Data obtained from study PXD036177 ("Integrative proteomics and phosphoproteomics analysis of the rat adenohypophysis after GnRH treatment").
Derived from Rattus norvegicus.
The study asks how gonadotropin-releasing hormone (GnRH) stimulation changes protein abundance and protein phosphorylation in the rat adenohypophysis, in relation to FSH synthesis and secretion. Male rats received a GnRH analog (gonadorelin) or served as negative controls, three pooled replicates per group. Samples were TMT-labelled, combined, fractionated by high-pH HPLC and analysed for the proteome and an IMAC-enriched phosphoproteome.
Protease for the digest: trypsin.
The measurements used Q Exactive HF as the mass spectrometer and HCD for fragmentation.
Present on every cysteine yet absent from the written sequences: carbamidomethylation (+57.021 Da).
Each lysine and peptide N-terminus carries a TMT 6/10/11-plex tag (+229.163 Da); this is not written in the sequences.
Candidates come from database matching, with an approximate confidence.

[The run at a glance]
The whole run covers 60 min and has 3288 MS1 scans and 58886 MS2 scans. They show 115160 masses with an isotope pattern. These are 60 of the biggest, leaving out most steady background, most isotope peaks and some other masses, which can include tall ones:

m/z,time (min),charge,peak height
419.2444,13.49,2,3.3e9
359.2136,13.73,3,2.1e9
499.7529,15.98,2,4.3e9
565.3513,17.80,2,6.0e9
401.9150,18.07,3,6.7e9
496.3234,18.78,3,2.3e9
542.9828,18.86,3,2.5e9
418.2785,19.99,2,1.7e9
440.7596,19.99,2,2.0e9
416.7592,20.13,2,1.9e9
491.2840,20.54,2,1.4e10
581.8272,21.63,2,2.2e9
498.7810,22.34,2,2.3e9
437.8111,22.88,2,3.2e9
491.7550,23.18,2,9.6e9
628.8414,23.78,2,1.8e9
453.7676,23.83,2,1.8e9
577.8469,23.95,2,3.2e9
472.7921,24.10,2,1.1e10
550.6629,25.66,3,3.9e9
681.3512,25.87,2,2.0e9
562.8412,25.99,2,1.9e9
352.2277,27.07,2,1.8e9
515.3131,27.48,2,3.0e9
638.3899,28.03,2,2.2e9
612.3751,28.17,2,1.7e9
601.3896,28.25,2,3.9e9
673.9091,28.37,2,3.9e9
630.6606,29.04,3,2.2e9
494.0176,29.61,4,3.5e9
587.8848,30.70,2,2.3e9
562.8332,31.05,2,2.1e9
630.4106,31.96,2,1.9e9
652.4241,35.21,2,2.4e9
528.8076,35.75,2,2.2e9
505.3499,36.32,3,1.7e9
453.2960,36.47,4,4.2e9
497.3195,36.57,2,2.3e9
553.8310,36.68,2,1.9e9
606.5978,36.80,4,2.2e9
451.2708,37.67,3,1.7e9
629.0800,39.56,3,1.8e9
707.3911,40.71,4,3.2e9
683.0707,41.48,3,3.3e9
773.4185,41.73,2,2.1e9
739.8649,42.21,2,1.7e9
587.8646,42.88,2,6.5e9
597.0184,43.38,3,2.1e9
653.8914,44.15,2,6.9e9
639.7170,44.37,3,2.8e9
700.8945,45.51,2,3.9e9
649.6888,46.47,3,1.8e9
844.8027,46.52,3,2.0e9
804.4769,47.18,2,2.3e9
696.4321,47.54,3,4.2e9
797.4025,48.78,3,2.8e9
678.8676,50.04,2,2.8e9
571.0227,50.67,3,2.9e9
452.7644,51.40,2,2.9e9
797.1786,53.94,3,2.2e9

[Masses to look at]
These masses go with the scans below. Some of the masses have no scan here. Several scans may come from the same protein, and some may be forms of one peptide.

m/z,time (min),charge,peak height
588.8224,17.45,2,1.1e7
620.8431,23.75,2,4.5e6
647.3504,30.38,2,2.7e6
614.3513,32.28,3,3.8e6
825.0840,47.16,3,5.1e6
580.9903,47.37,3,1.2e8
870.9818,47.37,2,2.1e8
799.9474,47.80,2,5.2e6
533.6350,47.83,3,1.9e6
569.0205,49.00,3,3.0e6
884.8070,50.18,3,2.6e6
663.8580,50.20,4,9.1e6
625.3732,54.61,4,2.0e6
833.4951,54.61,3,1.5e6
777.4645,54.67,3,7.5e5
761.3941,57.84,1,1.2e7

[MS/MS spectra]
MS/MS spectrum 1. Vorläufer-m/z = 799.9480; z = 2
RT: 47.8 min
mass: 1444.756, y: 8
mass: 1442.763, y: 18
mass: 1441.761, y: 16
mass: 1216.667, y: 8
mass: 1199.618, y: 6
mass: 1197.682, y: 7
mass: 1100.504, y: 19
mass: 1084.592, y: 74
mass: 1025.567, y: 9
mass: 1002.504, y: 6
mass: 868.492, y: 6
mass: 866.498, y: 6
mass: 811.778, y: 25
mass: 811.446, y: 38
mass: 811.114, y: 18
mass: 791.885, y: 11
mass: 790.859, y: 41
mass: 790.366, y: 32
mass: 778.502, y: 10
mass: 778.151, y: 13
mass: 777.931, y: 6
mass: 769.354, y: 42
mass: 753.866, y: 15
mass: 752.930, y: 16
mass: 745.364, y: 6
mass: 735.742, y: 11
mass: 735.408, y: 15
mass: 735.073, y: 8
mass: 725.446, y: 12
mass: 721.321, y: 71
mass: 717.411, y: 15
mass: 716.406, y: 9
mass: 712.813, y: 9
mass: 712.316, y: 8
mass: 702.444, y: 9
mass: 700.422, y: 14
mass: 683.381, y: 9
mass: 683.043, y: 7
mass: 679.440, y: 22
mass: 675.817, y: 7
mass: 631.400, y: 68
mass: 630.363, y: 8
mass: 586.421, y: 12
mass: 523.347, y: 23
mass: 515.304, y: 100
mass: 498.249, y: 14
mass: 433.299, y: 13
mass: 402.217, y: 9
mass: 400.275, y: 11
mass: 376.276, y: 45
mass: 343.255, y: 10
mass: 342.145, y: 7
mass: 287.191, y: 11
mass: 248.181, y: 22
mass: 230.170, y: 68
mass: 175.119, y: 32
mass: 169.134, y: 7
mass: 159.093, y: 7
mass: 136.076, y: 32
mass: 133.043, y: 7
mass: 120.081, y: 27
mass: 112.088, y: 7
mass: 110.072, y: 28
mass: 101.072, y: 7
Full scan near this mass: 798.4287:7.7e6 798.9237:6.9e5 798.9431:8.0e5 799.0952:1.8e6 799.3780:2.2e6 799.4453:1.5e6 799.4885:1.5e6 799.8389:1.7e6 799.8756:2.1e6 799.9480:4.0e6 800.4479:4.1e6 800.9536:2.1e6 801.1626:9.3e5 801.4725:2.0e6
Fragment annotation: 112.088 is Imm-R-NH3 | 159.093 is Imm-W | 175.119 is y1 | 230.170 is whole tag | 287.191 is b1 | 400.275 is b2 | 515.304 is b3 | 725.446 is b5 | 1025.567 is b7 | 1084.592 is y9 | 1199.618 is y10
Top candidate: GIDPIWNLATNR
Chance of being right: 99%
Lower-ranked matches: nothing close
Protein: V-type proton ATPase subunit a (Atp6v0a2, Q2I6B1)

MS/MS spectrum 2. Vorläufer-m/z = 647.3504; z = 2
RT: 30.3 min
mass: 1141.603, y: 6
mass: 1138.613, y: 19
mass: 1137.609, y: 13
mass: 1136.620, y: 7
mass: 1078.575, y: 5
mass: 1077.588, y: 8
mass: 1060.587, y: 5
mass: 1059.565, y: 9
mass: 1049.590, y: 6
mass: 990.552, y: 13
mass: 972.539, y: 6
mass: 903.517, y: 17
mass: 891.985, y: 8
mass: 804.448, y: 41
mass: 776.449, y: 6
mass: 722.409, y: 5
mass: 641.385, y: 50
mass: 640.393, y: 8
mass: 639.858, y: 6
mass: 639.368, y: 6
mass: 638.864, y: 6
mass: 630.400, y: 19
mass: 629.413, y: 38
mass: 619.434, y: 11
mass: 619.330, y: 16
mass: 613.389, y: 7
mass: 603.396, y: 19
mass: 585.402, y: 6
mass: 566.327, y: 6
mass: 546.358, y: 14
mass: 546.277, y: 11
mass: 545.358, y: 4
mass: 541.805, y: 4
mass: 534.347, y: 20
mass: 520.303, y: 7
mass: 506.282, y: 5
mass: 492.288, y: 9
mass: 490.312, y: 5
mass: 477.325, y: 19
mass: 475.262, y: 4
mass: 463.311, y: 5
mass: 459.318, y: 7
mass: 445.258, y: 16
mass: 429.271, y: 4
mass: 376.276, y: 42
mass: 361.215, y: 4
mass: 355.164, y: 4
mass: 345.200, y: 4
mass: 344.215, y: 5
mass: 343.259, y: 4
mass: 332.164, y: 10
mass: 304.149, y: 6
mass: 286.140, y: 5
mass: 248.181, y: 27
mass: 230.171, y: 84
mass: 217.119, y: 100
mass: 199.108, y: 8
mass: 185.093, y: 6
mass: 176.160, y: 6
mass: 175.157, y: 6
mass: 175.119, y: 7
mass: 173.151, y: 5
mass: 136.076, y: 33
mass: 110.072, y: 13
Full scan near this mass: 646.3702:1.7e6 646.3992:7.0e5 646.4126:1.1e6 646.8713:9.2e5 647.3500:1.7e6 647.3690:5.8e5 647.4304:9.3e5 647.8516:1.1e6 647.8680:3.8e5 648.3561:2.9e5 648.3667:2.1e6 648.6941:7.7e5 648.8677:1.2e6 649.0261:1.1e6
Fragment annotation: 136.076 is Imm-Y | 199.108 is y2-H2O | 217.119 is y2 | 230.171 is whole tag | 286.140 is y3-H2O | 304.149 is y3 | 344.215 is b1 | 445.258 is b2 | 613.389 is a4 | 641.385 is b4 | 776.449 is a5 | 804.448 is b5 | 903.517 is b6 | 972.539 is b7-H2O | 990.552 is b7 | 1049.590 is a8 | 1059.565 is b8-H2O | 1077.588 is b8
Top candidate: NTPVYVSSPT
Chance of being right: 99%
Lower-ranked matches: nothing close
Protein: Aspartate aminotransferase, cytoplasmic (Got1, P13221)

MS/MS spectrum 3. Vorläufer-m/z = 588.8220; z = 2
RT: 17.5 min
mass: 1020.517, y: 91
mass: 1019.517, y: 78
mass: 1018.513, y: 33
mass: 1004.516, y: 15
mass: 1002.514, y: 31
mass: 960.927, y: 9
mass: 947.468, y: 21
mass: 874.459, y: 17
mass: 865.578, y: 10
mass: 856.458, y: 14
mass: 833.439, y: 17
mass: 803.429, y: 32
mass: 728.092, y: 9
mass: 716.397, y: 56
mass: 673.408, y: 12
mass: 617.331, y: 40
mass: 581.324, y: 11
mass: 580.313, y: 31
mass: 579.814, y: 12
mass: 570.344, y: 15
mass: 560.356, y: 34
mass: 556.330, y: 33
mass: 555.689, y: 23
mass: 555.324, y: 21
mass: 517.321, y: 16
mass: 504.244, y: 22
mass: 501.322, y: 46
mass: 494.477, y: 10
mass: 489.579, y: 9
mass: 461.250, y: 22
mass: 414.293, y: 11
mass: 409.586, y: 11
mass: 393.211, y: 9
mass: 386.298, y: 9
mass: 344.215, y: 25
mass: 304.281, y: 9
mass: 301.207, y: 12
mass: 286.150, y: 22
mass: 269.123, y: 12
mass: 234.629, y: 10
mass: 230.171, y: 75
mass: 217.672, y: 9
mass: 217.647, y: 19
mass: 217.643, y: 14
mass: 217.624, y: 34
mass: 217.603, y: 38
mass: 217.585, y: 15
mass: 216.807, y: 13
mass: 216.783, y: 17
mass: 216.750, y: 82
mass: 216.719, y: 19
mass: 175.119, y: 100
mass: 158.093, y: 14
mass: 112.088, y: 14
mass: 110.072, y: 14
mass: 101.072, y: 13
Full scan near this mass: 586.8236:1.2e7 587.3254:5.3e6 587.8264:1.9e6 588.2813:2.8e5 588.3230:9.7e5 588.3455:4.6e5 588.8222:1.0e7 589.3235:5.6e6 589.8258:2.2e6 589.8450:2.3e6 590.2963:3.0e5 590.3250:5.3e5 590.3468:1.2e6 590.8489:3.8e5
Fragment annotation: 101.072 is Imm-Q | 112.088 is Imm-R-NH3 | 158.093 is y1-NH3 | 175.119 is y1 | 230.171 is whole tag | 286.150 is y2-NH3 | 344.215 is b1 | 461.250 is y4 | 504.244 is b2 | 579.814 is p-H2O^2 | 580.313 is p-NH3^2 | 617.331 is b3 | 673.408 is y6 | 716.397 is b4 | 803.429 is b5 | 833.439 is y7 | 856.458 is b6-H2O | 874.459 is b6 | 1002.514 is b7
Top candidate: NCLVSAQR
Chance of being right: 99%
Lower-ranked matches: nothing close
Protein: Inactive tyrosine-protein kinase 7 (Ptk7, A0A8I6ALM9)

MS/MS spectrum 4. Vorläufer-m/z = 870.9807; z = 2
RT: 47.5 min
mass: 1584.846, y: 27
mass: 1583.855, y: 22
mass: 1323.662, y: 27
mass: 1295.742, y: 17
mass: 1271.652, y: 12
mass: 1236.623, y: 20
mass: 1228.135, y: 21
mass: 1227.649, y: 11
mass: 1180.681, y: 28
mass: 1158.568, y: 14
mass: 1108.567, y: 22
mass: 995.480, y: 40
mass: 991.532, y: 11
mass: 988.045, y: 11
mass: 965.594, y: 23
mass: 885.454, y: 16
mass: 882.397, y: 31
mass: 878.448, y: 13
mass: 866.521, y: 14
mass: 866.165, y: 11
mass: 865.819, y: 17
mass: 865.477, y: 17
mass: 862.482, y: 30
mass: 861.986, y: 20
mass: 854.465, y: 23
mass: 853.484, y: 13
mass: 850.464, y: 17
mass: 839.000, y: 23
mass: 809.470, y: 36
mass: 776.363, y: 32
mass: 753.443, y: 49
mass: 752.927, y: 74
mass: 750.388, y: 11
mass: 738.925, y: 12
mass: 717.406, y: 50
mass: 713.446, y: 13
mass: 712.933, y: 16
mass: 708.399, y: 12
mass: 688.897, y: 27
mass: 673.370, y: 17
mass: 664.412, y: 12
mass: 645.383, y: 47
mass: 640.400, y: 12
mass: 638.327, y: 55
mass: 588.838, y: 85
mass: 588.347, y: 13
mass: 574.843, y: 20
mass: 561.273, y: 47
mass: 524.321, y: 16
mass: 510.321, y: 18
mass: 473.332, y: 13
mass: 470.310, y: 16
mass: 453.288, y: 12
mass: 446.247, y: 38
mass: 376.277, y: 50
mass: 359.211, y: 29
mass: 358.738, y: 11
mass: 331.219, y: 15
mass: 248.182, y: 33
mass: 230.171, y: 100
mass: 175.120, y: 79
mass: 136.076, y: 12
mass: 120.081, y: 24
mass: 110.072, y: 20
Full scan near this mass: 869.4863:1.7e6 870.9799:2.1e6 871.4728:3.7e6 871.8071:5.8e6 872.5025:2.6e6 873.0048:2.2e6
Fragment annotation: 175.120 is y1 | 230.171 is whole tag | 331.219 is b1 | 446.247 is b2 | 453.288 is y4-NH3 | 470.310 is y4 | 561.273 is b3 | 776.363 is b5 | 965.594 is y8 | 1158.568 is b8 | 1180.681 is y10 | 1271.652 is b9
Top candidate: TDDSQPWVLPVVR
Chance of being right: 99%
Lower-ranked matches: nothing close
Protein: Aspartate aminotransferase, cytoplasmic (Got1, P13221)

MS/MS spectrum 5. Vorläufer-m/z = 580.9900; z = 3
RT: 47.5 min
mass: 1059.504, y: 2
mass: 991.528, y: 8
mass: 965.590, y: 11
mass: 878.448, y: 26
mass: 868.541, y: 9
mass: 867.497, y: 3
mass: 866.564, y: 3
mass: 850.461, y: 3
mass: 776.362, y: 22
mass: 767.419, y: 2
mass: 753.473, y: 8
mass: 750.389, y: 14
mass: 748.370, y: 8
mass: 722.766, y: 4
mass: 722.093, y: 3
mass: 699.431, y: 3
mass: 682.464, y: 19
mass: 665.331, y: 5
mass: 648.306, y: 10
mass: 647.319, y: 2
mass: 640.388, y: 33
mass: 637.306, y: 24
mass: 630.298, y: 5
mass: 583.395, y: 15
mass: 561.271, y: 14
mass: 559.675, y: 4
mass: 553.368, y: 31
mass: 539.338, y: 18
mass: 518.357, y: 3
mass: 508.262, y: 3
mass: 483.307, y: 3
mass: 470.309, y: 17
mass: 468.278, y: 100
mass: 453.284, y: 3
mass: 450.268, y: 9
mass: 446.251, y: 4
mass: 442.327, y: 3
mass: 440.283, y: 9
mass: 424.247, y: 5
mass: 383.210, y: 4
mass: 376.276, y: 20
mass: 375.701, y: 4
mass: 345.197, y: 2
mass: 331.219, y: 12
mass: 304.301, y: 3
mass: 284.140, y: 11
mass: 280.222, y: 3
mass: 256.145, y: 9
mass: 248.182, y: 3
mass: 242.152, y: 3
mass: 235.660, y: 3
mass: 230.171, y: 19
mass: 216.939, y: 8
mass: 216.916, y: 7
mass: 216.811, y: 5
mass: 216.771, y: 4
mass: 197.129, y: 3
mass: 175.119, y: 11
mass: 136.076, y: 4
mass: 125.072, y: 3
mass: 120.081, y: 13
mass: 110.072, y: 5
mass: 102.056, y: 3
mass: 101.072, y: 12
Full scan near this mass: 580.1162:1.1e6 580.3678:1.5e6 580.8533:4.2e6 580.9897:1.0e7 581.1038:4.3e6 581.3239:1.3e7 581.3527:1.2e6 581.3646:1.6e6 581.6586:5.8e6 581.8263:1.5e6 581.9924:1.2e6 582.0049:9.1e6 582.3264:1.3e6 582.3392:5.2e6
The same neutral mass as scan 4, in a different charge state and at about the same time. The peaks in common include scan 4's b1, b2, b3, b5, y1, y4 and y8.
Fragment annotation: 101.072 is Imm-Q | 175.119 is y1 | 230.171 is whole tag | 235.660 is y4^2 | 331.219 is b1 | 383.210 is int. PWV | 446.251 is b2 | 453.284 is y4-NH3 | 470.309 is y4 | 483.307 is y8^2 | 561.271 is b3 | 583.395 is y5 | 630.298 is b4-H2O | 648.306 is b4 | 682.464 is y6 | 748.370 is a5 | 776.362 is b5 | 868.541 is y7 | 965.590 is y8 | 1059.504 is b7
Top candidate: TDDSQPWVLPVVR
Chance of being right: 99%
Lower-ranked matches: nothing close
Protein: Aspartate aminotransferase, cytoplasmic (Got1, P13221)

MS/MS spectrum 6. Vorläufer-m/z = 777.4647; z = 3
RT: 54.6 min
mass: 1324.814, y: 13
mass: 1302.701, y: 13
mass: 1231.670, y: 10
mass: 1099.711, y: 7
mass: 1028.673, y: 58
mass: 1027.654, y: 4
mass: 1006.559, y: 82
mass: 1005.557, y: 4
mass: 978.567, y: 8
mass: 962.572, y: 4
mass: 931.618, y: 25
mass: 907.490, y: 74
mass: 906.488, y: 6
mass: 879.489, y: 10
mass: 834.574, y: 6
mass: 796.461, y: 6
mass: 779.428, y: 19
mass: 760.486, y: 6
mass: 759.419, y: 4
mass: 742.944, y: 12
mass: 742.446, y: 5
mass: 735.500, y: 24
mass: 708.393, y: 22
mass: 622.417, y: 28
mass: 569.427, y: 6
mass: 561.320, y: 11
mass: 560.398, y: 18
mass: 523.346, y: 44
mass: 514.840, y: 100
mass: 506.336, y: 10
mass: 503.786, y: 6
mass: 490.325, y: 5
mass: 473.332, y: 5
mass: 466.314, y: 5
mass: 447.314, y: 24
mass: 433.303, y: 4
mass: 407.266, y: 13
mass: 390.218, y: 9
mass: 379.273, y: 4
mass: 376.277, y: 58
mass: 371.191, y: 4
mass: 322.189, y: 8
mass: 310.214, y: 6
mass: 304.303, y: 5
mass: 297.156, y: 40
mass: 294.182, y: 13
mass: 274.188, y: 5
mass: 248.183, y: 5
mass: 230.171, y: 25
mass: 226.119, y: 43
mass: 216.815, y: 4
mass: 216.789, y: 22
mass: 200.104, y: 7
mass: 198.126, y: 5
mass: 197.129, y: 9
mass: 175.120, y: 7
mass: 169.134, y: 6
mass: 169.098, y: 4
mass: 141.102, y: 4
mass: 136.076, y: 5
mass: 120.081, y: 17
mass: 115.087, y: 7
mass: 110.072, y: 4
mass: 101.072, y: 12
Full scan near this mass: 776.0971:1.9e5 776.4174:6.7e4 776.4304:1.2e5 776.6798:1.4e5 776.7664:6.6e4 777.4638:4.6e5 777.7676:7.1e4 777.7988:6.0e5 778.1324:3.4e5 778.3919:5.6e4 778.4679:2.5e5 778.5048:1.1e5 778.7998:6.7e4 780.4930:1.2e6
Fragment annotation: 101.072 is Imm-Q | 120.081 is Imm-F | 141.102 is int. AP-CO | 169.098 is int. AP | 169.134 is int. VP-CO | 197.129 is int. VP | 198.126 is int. PQ-CO | 200.104 is int. AQ | 226.119 is int. PQ | 230.171 is whole tag | 294.182 is int. PPV | 297.156 is int. PQA | 310.214 is int. PVL | 376.277 is y1 | 407.266 is int. PPVL | 466.314 is y6^2 | 506.336 is int. PPVLV | 514.840 is y7^2 | 523.346 is y2 | 561.320 is b3 | 622.417 is y3 | 708.393 is b4 | 735.500 is y4 | 779.428 is b5 | 834.574 is y5 | 879.489 is a6 | 907.490 is b6 | 931.618 is y6 | 978.567 is a7 | 1006.559 is b7 | 1028.673 is y7 | 1099.711 is y8 | 1231.670 is b9 | 1302.701 is b10 | 1324.814 is y10
Top candidate: PSFFAQVPQAPPVLVFK
Chance of being right: 99%
Lower-ranked matches: nothing close
Protein: Aspartate aminotransferase, cytoplasmic (Got1, P13221)

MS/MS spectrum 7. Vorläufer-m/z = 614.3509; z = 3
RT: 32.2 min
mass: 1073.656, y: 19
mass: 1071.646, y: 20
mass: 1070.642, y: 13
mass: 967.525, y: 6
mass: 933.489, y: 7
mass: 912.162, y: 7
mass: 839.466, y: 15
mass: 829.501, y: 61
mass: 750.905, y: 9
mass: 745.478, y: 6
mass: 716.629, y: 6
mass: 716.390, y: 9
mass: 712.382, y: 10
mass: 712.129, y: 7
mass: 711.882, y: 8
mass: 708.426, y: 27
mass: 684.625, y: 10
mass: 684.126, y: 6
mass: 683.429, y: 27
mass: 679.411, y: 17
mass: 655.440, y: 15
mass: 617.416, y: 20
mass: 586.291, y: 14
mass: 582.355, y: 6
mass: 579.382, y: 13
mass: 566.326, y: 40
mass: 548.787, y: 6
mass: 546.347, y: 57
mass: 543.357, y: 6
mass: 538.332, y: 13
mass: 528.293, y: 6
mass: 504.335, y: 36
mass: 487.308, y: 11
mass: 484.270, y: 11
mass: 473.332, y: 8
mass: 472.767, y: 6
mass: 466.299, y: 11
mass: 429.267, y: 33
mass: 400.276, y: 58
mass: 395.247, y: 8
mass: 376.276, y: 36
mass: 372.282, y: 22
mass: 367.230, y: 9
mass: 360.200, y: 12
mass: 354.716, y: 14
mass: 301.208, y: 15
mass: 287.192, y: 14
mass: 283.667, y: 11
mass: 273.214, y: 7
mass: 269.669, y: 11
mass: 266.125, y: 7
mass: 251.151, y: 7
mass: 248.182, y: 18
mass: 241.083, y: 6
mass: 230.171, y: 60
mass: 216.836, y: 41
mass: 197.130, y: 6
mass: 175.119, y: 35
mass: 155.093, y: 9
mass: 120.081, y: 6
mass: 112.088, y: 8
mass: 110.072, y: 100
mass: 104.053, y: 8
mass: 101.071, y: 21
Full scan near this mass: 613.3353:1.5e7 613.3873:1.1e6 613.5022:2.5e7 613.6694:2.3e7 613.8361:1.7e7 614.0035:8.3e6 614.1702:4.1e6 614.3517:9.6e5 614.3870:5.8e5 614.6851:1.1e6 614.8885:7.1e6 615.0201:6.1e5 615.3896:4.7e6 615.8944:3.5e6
Fragment annotation: 101.071 is Imm-Q | 104.053 is Imm-M | 110.072 is Imm-H | 230.171 is whole tag | 354.716 is b4^2 | 367.230 is b1 | 376.276 is y1 | 466.299 is b2 | 484.270 is b6^2 | 487.308 is y2-NH3 | 504.335 is y2 | 548.787 is b7^2 | 579.382 is b3 | 617.416 is y3 | 708.426 is b4 | 745.478 is y4 | 839.466 is b5 | 967.525 is b6
Top candidate: HVLEMQEQLQK
Chance of being right: 99%
Lower-ranked matches: nothing close
Protein: V-type proton ATPase subunit a (Atp6v0a2, Q2I6B1)

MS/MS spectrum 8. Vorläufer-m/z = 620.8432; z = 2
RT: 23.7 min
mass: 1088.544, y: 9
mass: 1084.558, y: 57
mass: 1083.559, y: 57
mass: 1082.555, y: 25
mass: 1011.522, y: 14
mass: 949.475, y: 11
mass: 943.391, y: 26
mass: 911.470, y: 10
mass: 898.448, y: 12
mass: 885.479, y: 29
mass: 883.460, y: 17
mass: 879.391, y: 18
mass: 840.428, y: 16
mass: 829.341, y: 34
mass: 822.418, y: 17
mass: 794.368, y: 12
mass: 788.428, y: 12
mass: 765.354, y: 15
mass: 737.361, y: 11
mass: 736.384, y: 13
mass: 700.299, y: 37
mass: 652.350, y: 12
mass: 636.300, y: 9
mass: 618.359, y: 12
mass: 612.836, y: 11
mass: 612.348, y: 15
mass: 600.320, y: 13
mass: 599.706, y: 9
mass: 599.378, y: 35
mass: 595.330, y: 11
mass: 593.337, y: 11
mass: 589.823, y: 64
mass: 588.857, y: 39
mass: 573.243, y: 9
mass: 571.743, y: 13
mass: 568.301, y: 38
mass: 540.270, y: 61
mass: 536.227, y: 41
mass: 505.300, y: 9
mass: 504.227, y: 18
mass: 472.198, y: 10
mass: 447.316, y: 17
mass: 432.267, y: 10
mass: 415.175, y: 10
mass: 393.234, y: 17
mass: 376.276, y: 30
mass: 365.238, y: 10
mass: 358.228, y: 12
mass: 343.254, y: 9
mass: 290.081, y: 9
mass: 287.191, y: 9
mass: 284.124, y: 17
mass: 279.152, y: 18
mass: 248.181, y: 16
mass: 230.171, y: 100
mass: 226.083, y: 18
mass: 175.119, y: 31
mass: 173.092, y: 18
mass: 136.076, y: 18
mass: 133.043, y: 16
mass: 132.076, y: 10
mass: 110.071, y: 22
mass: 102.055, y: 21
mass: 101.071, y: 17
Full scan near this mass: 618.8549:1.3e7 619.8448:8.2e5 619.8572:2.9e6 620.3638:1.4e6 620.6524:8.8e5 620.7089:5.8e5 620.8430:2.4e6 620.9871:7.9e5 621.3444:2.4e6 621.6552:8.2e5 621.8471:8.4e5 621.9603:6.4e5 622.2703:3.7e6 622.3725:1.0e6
Fragment annotation: 102.055 is Imm-E | 133.043 is Imm-C(cam) | 230.171 is whole tag | 287.191 is b1 | 358.228 is b2 | 376.276 is y1 | 447.316 is y2 | 505.300 is b3 | 736.384 is y4 | 794.368 is b5 | 883.460 is y5
Top candidate: GAFCEAK
Chance of being right: 90%
Lower-ranked matches: nothing close
Protein: AT-rich interactive domain-containing protein 4B (Arid4b, Q9JKB5)

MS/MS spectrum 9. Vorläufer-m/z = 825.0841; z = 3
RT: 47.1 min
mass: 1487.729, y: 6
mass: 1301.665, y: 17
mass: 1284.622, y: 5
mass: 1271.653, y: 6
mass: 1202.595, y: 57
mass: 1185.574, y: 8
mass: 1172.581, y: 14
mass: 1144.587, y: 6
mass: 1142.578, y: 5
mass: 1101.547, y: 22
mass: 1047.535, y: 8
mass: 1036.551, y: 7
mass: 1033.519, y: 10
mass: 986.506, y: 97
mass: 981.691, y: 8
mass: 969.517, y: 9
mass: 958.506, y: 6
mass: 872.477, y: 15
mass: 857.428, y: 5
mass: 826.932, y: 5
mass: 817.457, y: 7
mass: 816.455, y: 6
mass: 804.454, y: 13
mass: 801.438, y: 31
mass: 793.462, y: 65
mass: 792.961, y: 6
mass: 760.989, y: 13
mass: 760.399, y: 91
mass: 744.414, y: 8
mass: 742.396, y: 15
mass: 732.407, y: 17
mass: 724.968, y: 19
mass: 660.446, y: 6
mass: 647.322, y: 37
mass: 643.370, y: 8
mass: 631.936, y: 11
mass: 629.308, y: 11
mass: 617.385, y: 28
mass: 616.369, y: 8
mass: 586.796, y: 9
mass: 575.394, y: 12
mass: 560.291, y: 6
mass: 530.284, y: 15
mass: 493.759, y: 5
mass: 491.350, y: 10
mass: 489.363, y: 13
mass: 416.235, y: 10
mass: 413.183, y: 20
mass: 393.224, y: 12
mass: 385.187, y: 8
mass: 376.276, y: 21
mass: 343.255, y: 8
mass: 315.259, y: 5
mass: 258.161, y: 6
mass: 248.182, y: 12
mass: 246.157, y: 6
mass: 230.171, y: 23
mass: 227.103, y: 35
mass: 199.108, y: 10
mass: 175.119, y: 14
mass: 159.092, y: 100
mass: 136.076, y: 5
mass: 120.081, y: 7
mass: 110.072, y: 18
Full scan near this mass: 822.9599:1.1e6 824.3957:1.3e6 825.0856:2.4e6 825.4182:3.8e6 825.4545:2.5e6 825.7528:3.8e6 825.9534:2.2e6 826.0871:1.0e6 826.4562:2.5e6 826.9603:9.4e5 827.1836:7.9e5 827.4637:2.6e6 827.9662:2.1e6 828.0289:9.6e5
Fragment annotation: 110.072 is Imm-H | 120.081 is Imm-F | 159.092 is Imm-W | 175.119 is y1 | 199.108 is int. PE-CO | 227.103 is int. PE | 230.171 is whole tag | 246.157 is y2 | 393.224 is y3 | 413.183 is int. PEW | 416.235 is b2 | 493.759 is y9^2 | 530.284 is y4 | 560.291 is b4 | 629.308 is b5-H2O | 643.370 is y5 | 647.322 is b5 | 732.407 is a6 | 742.396 is b6-H2O | 744.414 is y6 | 760.399 is b6 | 801.438 is y7 | 857.428 is y15^2 | 872.477 is y8 | 958.506 is a8 | 986.506 is b8 | 1101.547 is y10 | 1144.587 is a9 | 1172.581 is b9 | 1185.574 is y11-NH3 | 1202.595 is y11 | 1271.653 is b10 | 1284.622 is y12-NH3 | 1301.665 is y12 | 1487.729 is b12
Top candidate: ADGSSLPEWVTDNAGTLHFAR
Chance of being right: 99%
Lower-ranked matches: nothing close
Protein: Inactive tyrosine-protein kinase 7 (Ptk7, A0A8I6ALM9)

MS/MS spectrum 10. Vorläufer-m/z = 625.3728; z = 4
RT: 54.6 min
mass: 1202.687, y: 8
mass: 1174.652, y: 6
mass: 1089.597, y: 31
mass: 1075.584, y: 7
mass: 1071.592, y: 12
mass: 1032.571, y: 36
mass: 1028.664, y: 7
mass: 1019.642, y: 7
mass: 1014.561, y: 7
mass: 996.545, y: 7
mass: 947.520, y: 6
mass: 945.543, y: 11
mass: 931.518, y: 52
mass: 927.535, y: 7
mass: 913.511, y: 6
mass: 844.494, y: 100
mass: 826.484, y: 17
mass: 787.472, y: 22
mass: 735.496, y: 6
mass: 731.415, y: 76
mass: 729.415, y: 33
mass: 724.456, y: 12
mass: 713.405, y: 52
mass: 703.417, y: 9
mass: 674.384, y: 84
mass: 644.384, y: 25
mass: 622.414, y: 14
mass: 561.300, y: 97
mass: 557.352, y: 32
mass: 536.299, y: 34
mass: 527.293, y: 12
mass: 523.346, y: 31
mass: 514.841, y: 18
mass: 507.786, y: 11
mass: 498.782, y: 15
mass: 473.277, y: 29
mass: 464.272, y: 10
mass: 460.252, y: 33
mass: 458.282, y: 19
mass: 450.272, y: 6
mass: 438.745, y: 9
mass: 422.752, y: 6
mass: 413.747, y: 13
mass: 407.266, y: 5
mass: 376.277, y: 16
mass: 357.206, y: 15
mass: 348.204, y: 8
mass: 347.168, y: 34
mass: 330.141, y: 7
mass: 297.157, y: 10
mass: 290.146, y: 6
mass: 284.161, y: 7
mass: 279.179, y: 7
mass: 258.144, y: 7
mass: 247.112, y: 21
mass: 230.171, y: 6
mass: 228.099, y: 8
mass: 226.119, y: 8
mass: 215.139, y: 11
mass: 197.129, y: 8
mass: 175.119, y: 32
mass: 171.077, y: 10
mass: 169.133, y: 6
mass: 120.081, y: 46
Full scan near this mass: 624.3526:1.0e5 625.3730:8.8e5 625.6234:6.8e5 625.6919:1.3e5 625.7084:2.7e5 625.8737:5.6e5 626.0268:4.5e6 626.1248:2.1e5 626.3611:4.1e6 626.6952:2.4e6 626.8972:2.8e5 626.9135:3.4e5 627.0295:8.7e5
Against scan 6, this peptide measures about 168.09 Da heavier. The peaks in common include scan 6's y1, y2, y3, y4, y7 and y7^2. Shifted by that mass: scan 6's b3 to 729.415 (b5 here), b5 to 947.520 (b7 here), b6 to 1075.584 (b8 here), b7 to 1174.652 (b9 here).
Fragment annotation: 120.081 is Imm-F | 230.171 is whole tag | 376.277 is y1 | 514.841 is y7^2 | 523.346 is y2 | 622.414 is y3 | 729.415 is b5 | 735.496 is y4 | 947.520 is b7 | 1028.664 is y7 | 1075.584 is b8 | 1174.652 is b9
Top candidate: APPSFFAQVPQAPPVLVFK
Chance of being right: 90%
Lower-ranked matches: nothing close
Protein: Aspartate aminotransferase, cytoplasmic (Got1, P13221)
Probable second peptide in the scan: DLVSSLTSGLLTIGDR (3+), giving 175.119 is y1 | 290.146 is y2 | 347.168 is y3 | 458.282 is b2 | 460.252 is y4 | 557.352 is b3 | 561.300 is y5 | 644.384 is b4 | 674.384 is y6 | 731.415 is b5 | 787.472 is y7 | 844.494 is b6 | 931.518 is y9 | 945.543 is b7 | 1032.571 is y10 | 1089.597 is b9 | 1202.687 is b10

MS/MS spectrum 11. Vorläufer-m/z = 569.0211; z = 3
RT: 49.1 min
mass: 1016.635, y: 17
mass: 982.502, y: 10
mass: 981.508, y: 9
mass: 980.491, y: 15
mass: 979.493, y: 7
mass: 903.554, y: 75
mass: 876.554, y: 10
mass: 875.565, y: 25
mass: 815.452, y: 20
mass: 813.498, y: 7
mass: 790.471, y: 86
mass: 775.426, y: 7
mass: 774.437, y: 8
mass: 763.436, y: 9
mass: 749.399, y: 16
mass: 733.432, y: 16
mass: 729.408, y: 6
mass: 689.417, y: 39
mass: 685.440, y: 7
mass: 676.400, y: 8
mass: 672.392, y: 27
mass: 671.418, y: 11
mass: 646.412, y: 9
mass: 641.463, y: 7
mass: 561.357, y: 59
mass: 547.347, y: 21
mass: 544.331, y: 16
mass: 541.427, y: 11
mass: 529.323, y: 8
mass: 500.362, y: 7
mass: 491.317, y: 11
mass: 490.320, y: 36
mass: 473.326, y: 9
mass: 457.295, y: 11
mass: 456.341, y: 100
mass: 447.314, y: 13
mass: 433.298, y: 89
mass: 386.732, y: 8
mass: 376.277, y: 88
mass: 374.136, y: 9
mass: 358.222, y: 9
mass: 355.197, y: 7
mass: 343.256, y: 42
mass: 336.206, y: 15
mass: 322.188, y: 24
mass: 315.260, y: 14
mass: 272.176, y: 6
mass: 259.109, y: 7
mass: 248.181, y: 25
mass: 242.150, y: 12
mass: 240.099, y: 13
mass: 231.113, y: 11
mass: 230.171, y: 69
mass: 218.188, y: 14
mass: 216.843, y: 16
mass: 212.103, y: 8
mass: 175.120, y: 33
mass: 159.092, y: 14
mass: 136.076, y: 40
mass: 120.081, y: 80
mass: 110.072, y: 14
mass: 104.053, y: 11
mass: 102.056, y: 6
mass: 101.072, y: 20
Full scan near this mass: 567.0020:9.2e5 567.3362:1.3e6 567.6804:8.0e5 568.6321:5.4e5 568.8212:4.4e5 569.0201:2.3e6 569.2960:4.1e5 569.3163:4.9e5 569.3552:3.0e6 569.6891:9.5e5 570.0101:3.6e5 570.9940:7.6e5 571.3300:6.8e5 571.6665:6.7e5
Fragment annotation: 101.072 is Imm-Q | 120.081 is Imm-F | 230.171 is whole tag | 242.150 is int. IQ | 315.260 is a1 | 343.256 is b1 | 376.277 is y1 | 433.298 is y2 | 544.331 is y3-NH3 | 547.347 is b3 | 561.357 is y3 | 646.412 is b4 | 672.392 is y4-NH3 | 689.417 is y4 | 790.471 is b6 | 903.554 is b7 | 1016.635 is b8
Top candidate: LGFVSGLIQQGK
Chance of being right: 98%
Lower-ranked matches: nothing close
Protein: V-type proton ATPase subunit a (Atp6v0a2, Q2I6B1)

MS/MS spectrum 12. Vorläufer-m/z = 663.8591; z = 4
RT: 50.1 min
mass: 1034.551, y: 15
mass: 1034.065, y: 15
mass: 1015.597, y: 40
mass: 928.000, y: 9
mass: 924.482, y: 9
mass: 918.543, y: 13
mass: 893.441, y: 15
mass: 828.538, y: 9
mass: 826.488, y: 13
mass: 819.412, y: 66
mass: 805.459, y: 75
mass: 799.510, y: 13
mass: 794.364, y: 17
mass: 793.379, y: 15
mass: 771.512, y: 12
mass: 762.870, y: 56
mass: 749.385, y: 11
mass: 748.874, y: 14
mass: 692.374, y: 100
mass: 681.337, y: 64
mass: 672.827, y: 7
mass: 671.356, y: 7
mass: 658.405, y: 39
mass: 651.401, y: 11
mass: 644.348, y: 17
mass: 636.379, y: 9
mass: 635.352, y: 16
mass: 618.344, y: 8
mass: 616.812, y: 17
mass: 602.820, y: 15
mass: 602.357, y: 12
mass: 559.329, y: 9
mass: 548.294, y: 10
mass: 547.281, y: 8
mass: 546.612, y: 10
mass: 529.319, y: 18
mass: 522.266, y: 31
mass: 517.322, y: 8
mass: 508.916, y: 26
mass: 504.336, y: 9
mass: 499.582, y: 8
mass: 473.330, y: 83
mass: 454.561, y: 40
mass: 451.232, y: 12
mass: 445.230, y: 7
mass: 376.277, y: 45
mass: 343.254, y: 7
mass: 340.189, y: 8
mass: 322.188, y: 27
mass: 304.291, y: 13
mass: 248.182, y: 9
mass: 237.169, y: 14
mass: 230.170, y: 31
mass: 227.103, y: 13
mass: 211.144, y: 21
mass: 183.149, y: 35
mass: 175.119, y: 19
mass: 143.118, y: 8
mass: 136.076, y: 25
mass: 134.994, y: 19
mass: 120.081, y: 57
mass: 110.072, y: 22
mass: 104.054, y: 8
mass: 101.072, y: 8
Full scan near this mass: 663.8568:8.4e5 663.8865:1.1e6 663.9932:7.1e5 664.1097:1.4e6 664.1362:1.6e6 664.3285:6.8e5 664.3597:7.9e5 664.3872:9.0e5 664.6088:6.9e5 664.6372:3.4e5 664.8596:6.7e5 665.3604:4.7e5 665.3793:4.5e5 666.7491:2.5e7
Fragment annotation: 110.072 is Imm-H | 120.081 is Imm-F | 136.076 is Imm-Y | 175.119 is y1 | 183.149 is int. LP-CO | 211.144 is int. LP | 230.170 is whole tag | 322.188 is y2 | 343.254 is b1 | 451.232 is y3 | 454.561 is b10^3 | 508.916 is b11^3 | 522.266 is y4 | 529.319 is b3 | 546.612 is b12^3 | 616.812 is b9^2 | 635.352 is y5 | 644.348 is b4 | 672.827 is b10-NH3^2 | 681.337 is b10^2 | 692.374 is y6 | 762.870 is b11^2 | 805.459 is y7 | 819.412 is b12^2 | 918.543 is y8 | 924.482 is b14^2 | 928.000 is y16-NH3^2 | 1015.597 is y9
Top candidate: IAN[+0.9840]DHSLNHEYLPILGLAEFR
Chance of being right: 98%
Lower-ranked matches: nothing close
Protein: Aspartate aminotransferase, cytoplasmic (Got1, P13221)

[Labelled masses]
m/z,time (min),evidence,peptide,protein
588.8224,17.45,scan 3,NCLVSAQR,Ptk7
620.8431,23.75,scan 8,GAFCEAK,Arid4b
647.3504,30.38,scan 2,NTPVYVSSPT,Got1
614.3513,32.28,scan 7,HVLEMQEQLQK,Atp6v0a2
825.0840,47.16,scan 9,ADGSSLPEWVTDNAGTLHFAR,Ptk7
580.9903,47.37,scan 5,TDDSQPWVLPVVR,Got1
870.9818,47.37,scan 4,TDDSQPWVLPVVR,Got1
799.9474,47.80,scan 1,GIDPIWNLATNR,Atp6v0a2
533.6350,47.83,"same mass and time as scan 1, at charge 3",GIDPIWNLATNR,Atp6v0a2
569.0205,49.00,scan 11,LGFVSGLIQQGK,Atp6v0a2
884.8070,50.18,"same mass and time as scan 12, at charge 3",IAN[+0.9840]DHSLNHEYLPILGLAEFR,Got1
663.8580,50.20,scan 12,IAN[+0.9840]DHSLNHEYLPILGLAEFR,Got1
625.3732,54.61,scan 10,APPSFFAQVPQAPPVLVFK,Got1
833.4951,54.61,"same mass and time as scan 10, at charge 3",APPSFFAQVPQAPPVLVFK,Got1
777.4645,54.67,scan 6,PSFFAQVPQAPPVLVFK,Got1
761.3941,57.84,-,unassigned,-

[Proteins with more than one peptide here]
- Scans 1, 7 and 11: 3 peptides of V-type proton ATPase subunit a (Atp6v0a2, Q2I6B1). These scans cover residues 93-103, 173-184 and 532-543 of its 856 residues.
- Scans 2, 4, 5, 6, 10 and 12: 5 peptides of Aspartate aminotransferase, cytoplasmic (Got1, P13221). These scans cover residues 2-20, 43-55, 61-81 and 131-140 of its 413 residues.
- Scans 3 and 9: 2 peptides of Inactive tyrosine-protein kinase 7 (Ptk7, A0A8I6ALM9). These scans cover residues 548-568 and 944-951 of its 1079 residues.